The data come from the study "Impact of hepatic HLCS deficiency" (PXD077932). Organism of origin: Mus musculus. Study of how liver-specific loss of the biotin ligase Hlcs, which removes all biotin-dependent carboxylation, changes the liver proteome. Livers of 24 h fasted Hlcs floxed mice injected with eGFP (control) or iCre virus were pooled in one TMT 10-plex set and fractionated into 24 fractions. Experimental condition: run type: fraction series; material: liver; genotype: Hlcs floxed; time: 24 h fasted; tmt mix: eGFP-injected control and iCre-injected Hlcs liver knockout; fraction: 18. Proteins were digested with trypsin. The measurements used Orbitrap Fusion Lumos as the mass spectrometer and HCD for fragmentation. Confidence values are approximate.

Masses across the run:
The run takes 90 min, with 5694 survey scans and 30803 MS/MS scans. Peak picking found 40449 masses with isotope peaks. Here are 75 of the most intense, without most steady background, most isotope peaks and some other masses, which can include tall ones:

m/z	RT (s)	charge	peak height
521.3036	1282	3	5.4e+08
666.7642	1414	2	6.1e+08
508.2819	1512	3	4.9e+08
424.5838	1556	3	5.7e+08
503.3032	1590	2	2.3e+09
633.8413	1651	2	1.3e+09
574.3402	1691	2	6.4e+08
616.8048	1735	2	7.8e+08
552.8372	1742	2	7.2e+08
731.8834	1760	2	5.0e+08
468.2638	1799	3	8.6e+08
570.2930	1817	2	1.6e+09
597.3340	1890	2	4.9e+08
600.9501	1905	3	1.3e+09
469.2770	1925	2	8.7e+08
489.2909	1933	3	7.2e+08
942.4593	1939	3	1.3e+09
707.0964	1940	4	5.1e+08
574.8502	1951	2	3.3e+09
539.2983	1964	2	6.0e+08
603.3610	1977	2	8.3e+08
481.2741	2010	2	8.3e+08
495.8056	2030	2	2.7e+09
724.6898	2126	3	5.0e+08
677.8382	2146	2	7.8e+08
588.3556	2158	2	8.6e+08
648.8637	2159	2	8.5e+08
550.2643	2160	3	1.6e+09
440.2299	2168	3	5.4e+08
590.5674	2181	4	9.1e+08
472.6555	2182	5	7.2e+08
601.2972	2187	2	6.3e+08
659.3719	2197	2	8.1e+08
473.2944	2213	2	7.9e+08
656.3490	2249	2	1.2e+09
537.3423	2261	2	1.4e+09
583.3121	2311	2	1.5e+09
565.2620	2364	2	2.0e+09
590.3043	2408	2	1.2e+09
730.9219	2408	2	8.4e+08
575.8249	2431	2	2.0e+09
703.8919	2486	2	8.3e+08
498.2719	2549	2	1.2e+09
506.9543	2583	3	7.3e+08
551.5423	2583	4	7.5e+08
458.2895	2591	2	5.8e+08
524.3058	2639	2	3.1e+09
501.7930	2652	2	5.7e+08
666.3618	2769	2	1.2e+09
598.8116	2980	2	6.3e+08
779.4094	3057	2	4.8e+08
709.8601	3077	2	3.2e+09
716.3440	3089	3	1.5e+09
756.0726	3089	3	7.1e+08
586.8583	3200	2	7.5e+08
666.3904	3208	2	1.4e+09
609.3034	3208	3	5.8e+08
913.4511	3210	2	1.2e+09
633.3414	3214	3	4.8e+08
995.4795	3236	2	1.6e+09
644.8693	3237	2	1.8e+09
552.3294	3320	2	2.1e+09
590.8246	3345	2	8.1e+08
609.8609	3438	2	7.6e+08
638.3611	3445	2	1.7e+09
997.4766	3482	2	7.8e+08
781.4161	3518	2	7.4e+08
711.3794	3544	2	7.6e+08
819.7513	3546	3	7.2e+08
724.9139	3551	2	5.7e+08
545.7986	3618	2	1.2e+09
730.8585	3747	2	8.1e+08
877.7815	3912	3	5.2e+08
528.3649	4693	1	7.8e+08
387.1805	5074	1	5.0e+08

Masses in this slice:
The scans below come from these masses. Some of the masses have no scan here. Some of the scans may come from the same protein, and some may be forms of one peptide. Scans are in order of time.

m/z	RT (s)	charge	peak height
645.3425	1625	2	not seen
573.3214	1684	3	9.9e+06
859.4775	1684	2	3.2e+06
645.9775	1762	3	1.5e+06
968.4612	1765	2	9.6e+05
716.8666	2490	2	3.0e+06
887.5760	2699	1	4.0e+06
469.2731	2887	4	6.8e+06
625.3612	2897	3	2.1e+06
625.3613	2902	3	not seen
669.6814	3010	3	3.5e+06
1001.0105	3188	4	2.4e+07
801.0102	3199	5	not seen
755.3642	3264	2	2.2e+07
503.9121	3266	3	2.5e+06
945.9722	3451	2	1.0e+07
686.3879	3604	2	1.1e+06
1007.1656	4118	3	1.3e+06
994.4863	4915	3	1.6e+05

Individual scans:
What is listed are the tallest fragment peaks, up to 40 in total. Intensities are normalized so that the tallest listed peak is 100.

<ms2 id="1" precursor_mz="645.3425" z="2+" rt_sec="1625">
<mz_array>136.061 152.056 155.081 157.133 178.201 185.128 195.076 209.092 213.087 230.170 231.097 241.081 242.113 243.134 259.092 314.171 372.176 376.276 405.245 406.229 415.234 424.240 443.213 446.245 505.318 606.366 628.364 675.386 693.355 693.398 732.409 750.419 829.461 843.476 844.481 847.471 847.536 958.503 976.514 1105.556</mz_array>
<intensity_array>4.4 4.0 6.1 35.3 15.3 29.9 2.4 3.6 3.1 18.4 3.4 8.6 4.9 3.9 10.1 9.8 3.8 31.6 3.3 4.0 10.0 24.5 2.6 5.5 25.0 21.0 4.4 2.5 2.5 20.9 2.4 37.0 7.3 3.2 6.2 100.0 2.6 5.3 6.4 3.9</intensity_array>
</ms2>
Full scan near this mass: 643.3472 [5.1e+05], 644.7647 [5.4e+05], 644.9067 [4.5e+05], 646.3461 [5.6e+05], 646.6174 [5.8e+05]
Labelled peaks:
376.276,y1
505.318,y2
606.366,y3
693.398,y4
750.419,y5
847.471,y6
424.240,y6^2
976.514,y7
1105.556,y8
185.128,b2
314.171,b3
443.213,b4
675.386,y4-H2O
732.409,y5-H2O
829.461,y6-H2O
415.234,y6-H2O^2
958.503,y7-H2O
157.133,a2
155.081,int(PG)
213.087,int(TE-H2O)
231.097,int(TE)
241.081,int(EE-H2O)
242.113,int(PGS)
243.134,int(LE)
259.092,int(EE)
372.176,int(LEE)
230.170,intact tag
Proposed sequence: ALEEPGSTEK[TMT6plex]
Confidence: 0.99

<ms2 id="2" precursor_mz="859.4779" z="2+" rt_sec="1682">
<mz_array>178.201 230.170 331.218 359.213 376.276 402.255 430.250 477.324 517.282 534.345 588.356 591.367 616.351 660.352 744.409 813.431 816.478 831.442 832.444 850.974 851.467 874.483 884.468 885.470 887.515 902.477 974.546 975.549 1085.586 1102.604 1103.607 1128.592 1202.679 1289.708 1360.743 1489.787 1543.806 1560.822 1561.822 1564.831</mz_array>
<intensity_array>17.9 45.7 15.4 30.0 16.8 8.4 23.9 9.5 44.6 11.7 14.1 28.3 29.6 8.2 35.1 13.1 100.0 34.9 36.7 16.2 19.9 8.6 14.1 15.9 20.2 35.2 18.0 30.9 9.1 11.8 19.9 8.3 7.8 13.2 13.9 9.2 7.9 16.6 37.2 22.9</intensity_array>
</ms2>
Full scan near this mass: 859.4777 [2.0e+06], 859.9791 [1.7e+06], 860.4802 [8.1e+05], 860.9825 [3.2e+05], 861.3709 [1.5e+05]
Labelled peaks:
376.276,y1
477.324,y2
534.345,y3
591.367,y4
816.478,y6
887.515,y7
974.546,y8
1102.604,y9
359.213,b1
430.250,b2
517.282,b3
616.351,b4
744.409,b5
831.442,b6
902.477,b7
1085.586,y9-NH3
813.431,b6-H2O
884.468,b7-H2O
331.218,a1
402.255,a2
588.356,a4
874.483,a7
230.170,intact tag
832.444,b6 13C
885.470,b7-H2O 13C
Proposed sequence: [TMT6plex]-EASVQSAPQGGTK[TMT6plex]
Confidence: 0.99

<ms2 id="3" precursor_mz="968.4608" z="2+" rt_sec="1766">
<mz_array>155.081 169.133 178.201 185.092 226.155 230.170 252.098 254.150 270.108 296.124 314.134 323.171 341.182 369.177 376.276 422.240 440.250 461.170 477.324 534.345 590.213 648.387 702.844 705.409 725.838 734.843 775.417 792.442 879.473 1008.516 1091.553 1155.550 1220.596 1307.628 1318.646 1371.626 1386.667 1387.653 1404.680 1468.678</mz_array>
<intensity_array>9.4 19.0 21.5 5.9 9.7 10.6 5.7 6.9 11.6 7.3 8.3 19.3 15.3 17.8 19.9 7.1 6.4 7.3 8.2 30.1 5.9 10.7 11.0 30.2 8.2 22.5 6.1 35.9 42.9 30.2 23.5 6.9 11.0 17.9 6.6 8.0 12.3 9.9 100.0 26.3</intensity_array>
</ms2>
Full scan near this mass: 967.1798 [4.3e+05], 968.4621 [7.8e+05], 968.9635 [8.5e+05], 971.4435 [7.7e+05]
Labelled peaks:
376.276,y1
477.324,y2
534.345,y3
648.387,y4
705.409,y5
792.442,y6
879.473,y7
1008.516,y8
1155.550,y9
1371.626,y11
1468.678,y12
734.843,y12^2
369.177,b4
775.417,y6-NH3
1091.553,y9-CH4SO
1220.596,y10-CH4SO
1307.628,y11-CH4SO
1404.680,y12-CH4SO
702.844,y12-CH4SO^2
725.838,y12-H2O^2
341.182,a4
155.081,int(GP)
185.092,int(PS)
254.150,int(GPV)
270.108,int(DGP)
296.124,int(PSE-H2O)
314.134,int(PSE)
461.170,int(PSEM[Oxidation])
590.213,int(PSEM[Oxidation]E)
230.170,intact tag
Proposed sequence: VDGPVPSEM[Oxidation]ESSGNGTK[TMT6plex]
Confidence: 0.99

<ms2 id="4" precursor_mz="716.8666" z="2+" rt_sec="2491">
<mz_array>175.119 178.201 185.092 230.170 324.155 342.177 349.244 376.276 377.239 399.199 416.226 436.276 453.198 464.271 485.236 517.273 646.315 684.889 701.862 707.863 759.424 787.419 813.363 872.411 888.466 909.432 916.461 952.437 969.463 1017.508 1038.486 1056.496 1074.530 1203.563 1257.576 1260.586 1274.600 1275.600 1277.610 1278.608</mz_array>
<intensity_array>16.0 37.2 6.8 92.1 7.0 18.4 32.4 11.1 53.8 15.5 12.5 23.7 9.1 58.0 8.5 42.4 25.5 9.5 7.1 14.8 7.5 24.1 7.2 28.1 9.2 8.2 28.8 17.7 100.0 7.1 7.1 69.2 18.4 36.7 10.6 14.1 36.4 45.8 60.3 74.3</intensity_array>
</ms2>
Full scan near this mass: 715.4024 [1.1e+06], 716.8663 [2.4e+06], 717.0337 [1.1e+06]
Labelled peaks:
175.119,y1
416.226,y4
517.273,y5
646.315,y6
872.411,y8
969.463,y9
485.236,y9^2
1056.496,y10
377.239,b1
464.271,b2
787.419,b5
916.461,b6
1017.508,b7
1074.530,b8
342.177,y3-NH3
399.199,y4-NH3
952.437,y9-NH3
1038.486,y10-H2O
349.244,a1
436.276,a2
759.424,a5
888.466,a6
707.863,p-H2O^2
185.092,int(SP)
324.155,int(PPE)
453.198,int(PPEE)
230.170,intact tag
Proposed sequence: [TMT6plex]-FSPPEETGPSR
Confidence: 0.99

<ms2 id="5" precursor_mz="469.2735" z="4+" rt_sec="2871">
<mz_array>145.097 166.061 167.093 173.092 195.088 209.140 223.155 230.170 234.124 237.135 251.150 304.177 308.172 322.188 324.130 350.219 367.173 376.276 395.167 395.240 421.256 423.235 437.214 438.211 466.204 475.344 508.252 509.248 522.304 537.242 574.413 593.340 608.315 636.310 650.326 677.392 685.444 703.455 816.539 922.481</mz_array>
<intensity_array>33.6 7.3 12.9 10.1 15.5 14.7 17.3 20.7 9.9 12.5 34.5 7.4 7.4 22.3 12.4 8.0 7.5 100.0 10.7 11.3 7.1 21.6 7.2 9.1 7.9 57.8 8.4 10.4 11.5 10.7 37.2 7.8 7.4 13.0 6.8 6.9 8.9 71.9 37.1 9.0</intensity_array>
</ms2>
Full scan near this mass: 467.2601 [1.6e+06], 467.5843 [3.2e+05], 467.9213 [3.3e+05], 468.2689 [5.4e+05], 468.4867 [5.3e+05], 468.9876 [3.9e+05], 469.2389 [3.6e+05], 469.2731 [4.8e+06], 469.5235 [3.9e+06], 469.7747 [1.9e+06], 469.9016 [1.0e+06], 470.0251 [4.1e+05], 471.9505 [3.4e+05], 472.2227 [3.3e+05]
Labelled peaks:
376.276,y1
475.344,y2
574.413,y3
703.455,y4
816.539,y5
173.092,b2
423.235,b4
522.304,b5
593.340,b6
685.444,y4-H2O
145.097,a2
395.240,a4
167.093,int(GH-CO)
195.088,int(GH)
209.140,int(HV-CO)
223.155,int(LH-CO)
237.135,int(HV)
251.150,int(LH)
308.172,int(HVA)
322.188,int(ALH)
324.130,int(EGH)
350.219,int(LHV)
395.167,int(AEGH)
421.256,int(ALHV)
437.214,int(EGHI)
230.170,intact tag
Proposed sequence: TALHVAAAEGHIEVVK[TMT6plex]
Confidence: 0.99

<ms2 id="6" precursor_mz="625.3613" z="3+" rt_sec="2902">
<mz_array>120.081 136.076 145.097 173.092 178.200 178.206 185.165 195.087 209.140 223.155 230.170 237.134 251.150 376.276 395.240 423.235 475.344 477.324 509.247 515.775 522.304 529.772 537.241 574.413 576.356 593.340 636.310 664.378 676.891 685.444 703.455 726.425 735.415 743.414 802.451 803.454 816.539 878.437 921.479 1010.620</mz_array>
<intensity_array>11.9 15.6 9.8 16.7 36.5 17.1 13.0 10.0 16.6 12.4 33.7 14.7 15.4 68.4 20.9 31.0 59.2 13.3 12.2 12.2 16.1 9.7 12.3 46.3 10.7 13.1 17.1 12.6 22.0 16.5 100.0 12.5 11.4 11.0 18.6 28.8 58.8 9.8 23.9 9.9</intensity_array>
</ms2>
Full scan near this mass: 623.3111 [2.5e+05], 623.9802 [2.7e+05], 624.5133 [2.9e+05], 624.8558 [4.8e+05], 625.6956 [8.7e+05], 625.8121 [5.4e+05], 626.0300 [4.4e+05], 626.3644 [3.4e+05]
The same neutral mass as scan 5, at another charge. Shared peaks include scan 5's b4, b5, b6, y1, y2, y3, y4 and y5.
Labelled peaks:
376.276,y1
475.344,y2
574.413,y3
703.455,y4
816.539,y5
1010.620,y7
676.891,y11^2
726.425,y12^2
173.092,b2
423.235,b4
522.304,b5
593.340,b6
664.378,b7
735.415,b8
921.479,b10
529.772,b11^2
685.444,y4-H2O
145.097,a2
395.240,a4
195.087,int(GH)
209.140,int(HV-CO)
223.155,int(LH-CO)
237.134,int(HV)
251.150,int(LH)
230.170,intact tag
Proposed sequence: TALHVAAAEGHIEVVK[TMT6plex]
Confidence: 0.99

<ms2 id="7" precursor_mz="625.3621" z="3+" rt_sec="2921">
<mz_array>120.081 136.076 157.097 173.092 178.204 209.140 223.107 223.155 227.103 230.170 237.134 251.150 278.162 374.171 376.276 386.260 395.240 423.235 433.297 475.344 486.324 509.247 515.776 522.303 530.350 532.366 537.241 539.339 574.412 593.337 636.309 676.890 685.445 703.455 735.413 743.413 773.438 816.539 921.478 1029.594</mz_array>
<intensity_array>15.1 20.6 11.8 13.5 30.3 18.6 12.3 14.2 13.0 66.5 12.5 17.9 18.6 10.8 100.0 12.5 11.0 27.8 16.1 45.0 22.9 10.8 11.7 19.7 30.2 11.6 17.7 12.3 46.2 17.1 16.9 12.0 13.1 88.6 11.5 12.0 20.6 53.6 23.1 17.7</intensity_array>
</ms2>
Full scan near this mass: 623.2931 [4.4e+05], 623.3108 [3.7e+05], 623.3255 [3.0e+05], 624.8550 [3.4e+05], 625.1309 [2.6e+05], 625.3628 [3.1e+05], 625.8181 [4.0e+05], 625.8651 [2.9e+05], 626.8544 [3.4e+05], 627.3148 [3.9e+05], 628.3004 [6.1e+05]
Same neutral mass as scan 5, at another charge. The peaks in common include scan 5's b4, b5, b6, y1, y2, y3, y4 and y5.
Labelled peaks:
376.276,y1
475.344,y2
574.412,y3
703.455,y4
816.539,y5
676.890,y11^2
173.092,b2
423.235,b4
522.303,b5
593.337,b6
735.413,b8
921.478,b10
685.445,y4-H2O
395.240,a4
209.140,int(HV-CO)
223.155,int(LH-CO)
237.134,int(HV)
251.150,int(LH)
230.170,intact tag
Proposed sequence: TALHVAAAEGHIEVVK[TMT6plex]
Confidence: 0.99

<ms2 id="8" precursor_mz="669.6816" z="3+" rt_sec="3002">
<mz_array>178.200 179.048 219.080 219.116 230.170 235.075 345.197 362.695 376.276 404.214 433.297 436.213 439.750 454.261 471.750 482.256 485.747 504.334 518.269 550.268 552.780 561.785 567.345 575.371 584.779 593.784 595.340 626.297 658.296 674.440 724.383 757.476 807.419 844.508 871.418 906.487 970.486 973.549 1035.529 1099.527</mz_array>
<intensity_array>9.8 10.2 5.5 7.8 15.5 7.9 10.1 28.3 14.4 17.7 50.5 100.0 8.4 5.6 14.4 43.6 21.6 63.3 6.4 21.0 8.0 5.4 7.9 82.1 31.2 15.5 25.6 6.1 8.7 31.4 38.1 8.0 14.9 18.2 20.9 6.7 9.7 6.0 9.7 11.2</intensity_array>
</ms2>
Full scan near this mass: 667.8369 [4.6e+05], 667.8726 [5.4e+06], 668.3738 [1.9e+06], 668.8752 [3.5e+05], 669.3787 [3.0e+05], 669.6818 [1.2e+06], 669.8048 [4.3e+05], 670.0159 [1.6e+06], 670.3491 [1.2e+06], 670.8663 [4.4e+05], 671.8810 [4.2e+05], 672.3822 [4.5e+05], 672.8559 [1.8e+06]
Labelled peaks:
376.276,y1
433.297,y2
504.334,y3
575.371,y4
674.440,y5
345.197,b1
482.256,b2
595.340,b3
724.383,b4
362.695,b4^2
871.418,b5
436.213,b5^2
970.486,b6
485.747,b6^2
1099.527,b7
550.268,b7^2
593.784,b8^2
757.476,y6-CH4SO
844.508,y7-CH4SO
973.549,y8-CH4SO
807.419,b5-CH4SO
906.487,b6-CH4SO
1035.529,b7-CH4SO
584.779,b8-H2O^2
658.296,b9-H2O^2
454.261,a2
567.345,a3
235.075,int(SM[Oxidation])
230.170,intact tag
Proposed sequence: [TMT6plex]-DHIEM[Oxidation]VESM[Oxidation]VAAGK[TMT6plex]
Confidence: 0.99

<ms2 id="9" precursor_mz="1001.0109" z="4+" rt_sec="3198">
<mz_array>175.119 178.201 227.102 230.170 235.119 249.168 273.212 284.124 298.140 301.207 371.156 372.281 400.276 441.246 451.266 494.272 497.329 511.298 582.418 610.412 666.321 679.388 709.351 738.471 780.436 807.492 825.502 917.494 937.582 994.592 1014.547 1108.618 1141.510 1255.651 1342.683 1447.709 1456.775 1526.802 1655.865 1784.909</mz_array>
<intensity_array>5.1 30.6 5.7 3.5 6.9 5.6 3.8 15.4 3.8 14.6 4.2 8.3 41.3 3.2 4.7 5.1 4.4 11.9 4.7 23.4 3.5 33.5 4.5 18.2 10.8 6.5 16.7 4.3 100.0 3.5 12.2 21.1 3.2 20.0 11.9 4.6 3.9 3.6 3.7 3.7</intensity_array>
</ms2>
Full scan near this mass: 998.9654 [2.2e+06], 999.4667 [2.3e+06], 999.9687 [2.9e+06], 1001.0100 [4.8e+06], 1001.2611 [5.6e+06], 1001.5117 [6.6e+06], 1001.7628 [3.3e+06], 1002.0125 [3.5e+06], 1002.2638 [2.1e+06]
Labelled peaks:
175.119,y1
511.298,y5
679.388,y7
780.436,y8
917.494,y9
1014.547,y10
1255.651,y13
1342.683,y14
1526.802,y16
301.207,b1
400.276,b2
497.329,b3
610.412,b4
738.471,b5
825.502,b6
1108.618,b9
494.272,y5-NH3
807.492,b6-H2O
273.212,a1
372.281,a2
582.418,a4
227.102,int(PE)
235.119,int(PH)
284.124,int(PAD)
298.140,int(PEA)
371.156,int(SPAD)
230.170,intact tag
Proposed sequence: [TMT6plex]-AVPIQSPADPEASGTTELSHEQALSPGSPHTPAPPAAR
Confidence: 0.90

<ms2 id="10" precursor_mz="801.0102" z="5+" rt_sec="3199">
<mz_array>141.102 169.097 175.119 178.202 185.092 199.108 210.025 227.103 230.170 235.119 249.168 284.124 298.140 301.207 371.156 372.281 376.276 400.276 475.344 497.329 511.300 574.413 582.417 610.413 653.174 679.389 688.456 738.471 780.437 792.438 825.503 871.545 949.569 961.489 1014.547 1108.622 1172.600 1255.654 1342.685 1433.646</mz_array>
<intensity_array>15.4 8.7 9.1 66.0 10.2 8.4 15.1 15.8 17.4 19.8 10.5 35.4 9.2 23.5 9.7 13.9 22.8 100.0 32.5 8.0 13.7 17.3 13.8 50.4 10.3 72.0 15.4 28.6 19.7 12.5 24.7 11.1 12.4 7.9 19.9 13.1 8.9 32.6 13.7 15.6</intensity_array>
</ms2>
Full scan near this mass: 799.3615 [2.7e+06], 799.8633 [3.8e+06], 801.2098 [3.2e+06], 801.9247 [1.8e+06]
The same neutral mass as scan 9, in a different charge state and at about the same time. The peaks in common include scan 9's b9, y1, y5, y7, y8, y10, y13 and y14.
Labelled peaks:
175.119,y1
511.300,y5
679.389,y7
780.437,y8
1014.547,y10
1255.654,y13
1342.685,y14
301.207,b1
400.276,b2
497.329,b3
610.413,b4
738.471,b5
825.503,b6
1108.622,b9
372.281,a2
582.417,a4
141.102,int(PA-CO)
169.097,int(PA)
185.092,int(SP)
199.108,int(TP)
227.103,int(PE)
235.119,int(PH)
284.124,int(PAD)
298.140,int(PEA)
371.156,int(SPAD)
230.170,intact tag
Proposed sequence: [TMT6plex]-AVPIQSPADPEASGTTELSHEQALSPGSPHTPAPPAAR
Confidence: 0.90

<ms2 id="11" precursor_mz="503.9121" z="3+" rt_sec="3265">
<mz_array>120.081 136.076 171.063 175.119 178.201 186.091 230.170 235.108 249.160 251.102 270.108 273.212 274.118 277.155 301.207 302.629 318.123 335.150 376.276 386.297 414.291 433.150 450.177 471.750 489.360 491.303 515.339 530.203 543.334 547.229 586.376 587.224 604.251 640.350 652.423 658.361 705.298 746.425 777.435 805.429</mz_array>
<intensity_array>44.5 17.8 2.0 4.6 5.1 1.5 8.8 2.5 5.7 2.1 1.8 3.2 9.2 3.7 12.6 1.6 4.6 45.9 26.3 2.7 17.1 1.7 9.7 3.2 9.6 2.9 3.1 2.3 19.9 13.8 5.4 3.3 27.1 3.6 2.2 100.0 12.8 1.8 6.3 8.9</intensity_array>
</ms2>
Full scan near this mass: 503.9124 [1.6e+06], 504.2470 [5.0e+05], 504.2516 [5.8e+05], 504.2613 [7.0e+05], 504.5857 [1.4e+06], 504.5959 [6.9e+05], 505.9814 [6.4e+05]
Labelled peaks:
175.119,y1
335.150,y2
450.177,y3
547.229,y4
274.118,y4^2
604.251,y5
302.629,y5^2
705.298,y6
301.207,b1
414.291,b2
543.334,b3
658.361,b4
805.429,b5
318.123,y2-NH3
433.150,y3-NH3
530.203,y4-NH3
587.224,y5-NH3
640.350,b4-H2O
273.212,a1
386.297,a2
515.339,a3
777.435,a5
270.108,int(GPD)
120.081,imm(F)
230.170,intact tag
Proposed sequence: [TMT6plex]-ALEDFTGPDC[Carbamidomethyl]R
Confidence: 0.99

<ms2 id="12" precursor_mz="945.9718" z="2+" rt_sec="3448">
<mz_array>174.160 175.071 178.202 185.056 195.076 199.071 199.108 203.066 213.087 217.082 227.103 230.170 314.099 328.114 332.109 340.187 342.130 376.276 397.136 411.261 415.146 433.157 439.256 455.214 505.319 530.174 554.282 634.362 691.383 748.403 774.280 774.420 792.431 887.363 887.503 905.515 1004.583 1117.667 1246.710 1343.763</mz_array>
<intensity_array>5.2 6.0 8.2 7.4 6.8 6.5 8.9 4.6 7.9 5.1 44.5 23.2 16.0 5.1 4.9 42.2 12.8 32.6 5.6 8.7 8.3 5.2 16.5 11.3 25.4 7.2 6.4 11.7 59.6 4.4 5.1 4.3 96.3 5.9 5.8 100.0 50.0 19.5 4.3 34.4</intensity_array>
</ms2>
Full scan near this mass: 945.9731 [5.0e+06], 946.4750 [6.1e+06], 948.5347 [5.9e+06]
Labelled peaks:
376.276,y1
505.319,y2
634.362,y3
691.383,y4
792.431,y5
905.515,y6
1004.583,y7
1117.667,y8
1246.710,y9
1343.763,y10
203.066,b2
332.109,b3
433.157,b4
774.280,b7
887.363,b8
774.420,y5-H2O
887.503,y6-H2O
185.056,b2-H2O
314.099,b3-H2O
415.146,b4-H2O
530.174,b5-H2O
175.071,a2
199.071,int(SE-H2O)
199.108,int(PE-CO)
213.087,int(DP)
217.082,int(SE)
227.103,int(PE)
340.187,int(PEL)
342.130,int(DPE)
439.256,int(PELV)
455.214,int(DPEL)
230.170,intact tag
Proposed sequence: DSETDPELVITGEEK[TMT6plex]
Confidence: 0.99

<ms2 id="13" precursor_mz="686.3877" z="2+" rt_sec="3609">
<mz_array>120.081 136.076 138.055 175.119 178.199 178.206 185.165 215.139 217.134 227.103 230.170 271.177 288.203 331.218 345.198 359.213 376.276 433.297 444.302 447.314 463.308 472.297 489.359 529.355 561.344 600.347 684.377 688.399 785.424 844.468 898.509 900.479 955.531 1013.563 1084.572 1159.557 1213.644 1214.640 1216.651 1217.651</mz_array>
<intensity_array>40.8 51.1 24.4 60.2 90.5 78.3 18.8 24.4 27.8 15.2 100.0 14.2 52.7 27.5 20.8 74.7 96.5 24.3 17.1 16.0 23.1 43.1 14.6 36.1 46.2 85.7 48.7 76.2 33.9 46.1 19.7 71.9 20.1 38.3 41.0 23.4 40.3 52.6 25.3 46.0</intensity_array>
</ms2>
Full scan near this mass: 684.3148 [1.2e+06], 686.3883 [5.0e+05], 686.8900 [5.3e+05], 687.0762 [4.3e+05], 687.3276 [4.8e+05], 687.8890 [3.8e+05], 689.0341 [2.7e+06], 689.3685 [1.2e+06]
Labelled peaks:
175.119,y1
288.203,y2
688.399,y6
900.479,y8
1013.563,y9
359.213,b1
472.297,b2
684.377,b4
785.424,b5
898.509,b6
955.531,b7
1084.572,b8
271.177,y2-NH3
331.218,a1
444.302,a2
230.170,intact tag
Proposed sequence: [TMT6plex]-ELPDTLGELR
Confidence: 0.99

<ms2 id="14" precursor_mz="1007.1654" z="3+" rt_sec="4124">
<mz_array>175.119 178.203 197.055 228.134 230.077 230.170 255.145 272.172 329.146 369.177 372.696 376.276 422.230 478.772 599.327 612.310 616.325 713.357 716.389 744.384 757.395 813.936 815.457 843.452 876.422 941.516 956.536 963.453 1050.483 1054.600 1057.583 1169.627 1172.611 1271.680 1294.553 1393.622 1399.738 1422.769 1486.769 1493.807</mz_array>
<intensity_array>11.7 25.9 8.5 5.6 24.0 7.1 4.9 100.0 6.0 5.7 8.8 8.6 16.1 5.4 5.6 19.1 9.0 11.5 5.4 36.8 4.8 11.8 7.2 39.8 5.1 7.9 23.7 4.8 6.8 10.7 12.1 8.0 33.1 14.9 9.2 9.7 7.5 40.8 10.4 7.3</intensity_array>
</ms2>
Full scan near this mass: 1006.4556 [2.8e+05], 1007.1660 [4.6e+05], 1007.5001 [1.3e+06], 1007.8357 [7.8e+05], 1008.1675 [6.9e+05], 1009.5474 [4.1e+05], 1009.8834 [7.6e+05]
Labelled peaks:
175.119,y1
272.172,y2
612.310,y5
713.357,y6
876.422,y7
963.453,y8
1050.483,y9
1294.553,y11
1393.622,y12
616.325,b4
744.384,b5
843.452,b6
956.536,b7
1057.583,b8
1172.611,b9
1271.680,b10
1399.738,b11
255.145,y2-NH3
716.389,a5
815.457,a6
228.134,int(QV)
230.170,intact tag
Proposed sequence: [TMT6plex]-SGNQQVLTDVQNLVDESSYTPQDPR
Confidence: 0.99

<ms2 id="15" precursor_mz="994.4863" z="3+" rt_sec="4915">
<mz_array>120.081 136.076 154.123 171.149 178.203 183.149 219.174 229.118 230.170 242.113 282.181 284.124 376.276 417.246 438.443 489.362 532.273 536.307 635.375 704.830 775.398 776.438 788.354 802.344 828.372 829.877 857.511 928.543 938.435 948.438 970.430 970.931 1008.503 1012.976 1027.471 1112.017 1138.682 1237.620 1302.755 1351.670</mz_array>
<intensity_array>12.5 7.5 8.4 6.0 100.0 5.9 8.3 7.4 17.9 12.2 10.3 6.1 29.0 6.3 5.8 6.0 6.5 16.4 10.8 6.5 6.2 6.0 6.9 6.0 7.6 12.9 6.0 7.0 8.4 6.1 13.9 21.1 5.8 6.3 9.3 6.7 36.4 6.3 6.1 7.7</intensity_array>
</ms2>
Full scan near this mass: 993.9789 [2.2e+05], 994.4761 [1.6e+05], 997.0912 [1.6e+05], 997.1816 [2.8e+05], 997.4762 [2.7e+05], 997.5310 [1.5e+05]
Labelled peaks:
417.246,y3
532.273,y4
857.511,y7
928.543,y8
1138.682,y10
242.113,b3
136.076,imm(Y)
Proposed sequence: [Acetyl]-AGAAGPGSGPGAAGGDGDDSLYPIAVLIDELR
Confidence: 0.60

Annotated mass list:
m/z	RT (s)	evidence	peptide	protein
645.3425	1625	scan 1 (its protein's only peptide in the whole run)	ALEEPGSTEK[TMT6plex]	Scaf11 (rests on one peptide)
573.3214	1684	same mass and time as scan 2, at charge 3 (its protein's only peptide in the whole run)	[TMT6plex]-EASVQSAPQGGTK[TMT6plex]	Slc67a1 (rests on one peptide)
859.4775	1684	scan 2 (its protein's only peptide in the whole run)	[TMT6plex]-EASVQSAPQGGTK[TMT6plex]	Slc67a1 (rests on one peptide)
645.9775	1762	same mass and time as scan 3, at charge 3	VDGPVPSEM[Oxidation]ESSGNGTK[TMT6plex]	Mia2
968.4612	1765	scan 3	VDGPVPSEM[Oxidation]ESSGNGTK[TMT6plex]	Mia2
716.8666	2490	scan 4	[TMT6plex]-FSPPEETGPSR	Mia3
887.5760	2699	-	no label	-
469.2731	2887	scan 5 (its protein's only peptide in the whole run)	TALHVAAAEGHIEVVK[TMT6plex]	Gls2 (rests on one peptide)
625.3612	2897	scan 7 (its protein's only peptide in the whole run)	TALHVAAAEGHIEVVK[TMT6plex]	Gls2 (rests on one peptide)
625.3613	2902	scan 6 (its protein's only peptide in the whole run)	TALHVAAAEGHIEVVK[TMT6plex]	Gls2 (rests on one peptide)
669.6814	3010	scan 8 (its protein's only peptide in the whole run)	[TMT6plex]-DHIEM[Oxidation]VESM[Oxidation]VAAGK[TMT6plex]	Hint3 (rests on one peptide)
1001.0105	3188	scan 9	[TMT6plex]-AVPIQSPADPEASGTTELSHEQALSPGSPHTPAPPAAR	Lactb
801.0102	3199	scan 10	[TMT6plex]-AVPIQSPADPEASGTTELSHEQALSPGSPHTPAPPAAR	Lactb
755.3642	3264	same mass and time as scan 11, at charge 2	[TMT6plex]-ALEDFTGPDC[Carbamidomethyl]R	Mia3
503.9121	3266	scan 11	[TMT6plex]-ALEDFTGPDC[Carbamidomethyl]R	Mia3
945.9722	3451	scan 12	DSETDPELVITGEEK[TMT6plex]	Mia3
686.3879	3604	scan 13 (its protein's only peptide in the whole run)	[TMT6plex]-ELPDTLGELR	Lrsam1 (rests on one peptide)
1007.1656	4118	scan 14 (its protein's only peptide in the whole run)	[TMT6plex]-SGNQQVLTDVQNLVDESSYTPQDPR	Nadsyn1 (rests on one peptide)
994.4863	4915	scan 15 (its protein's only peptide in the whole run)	[Acetyl]-AGAAGPGSGPGAAGGDGDDSLYPIAVLIDELR (uncertain)	Ppp2r1b, if the peptide is right (rests on one peptide)

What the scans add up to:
- Scans 4, 11 and 12: 3 peptides of Transport and Golgi organization protein 1 homolog (Mia3, Q8BI84). These scans cover residues 52-62, 440-454 and 609-619 of its 1930 residues.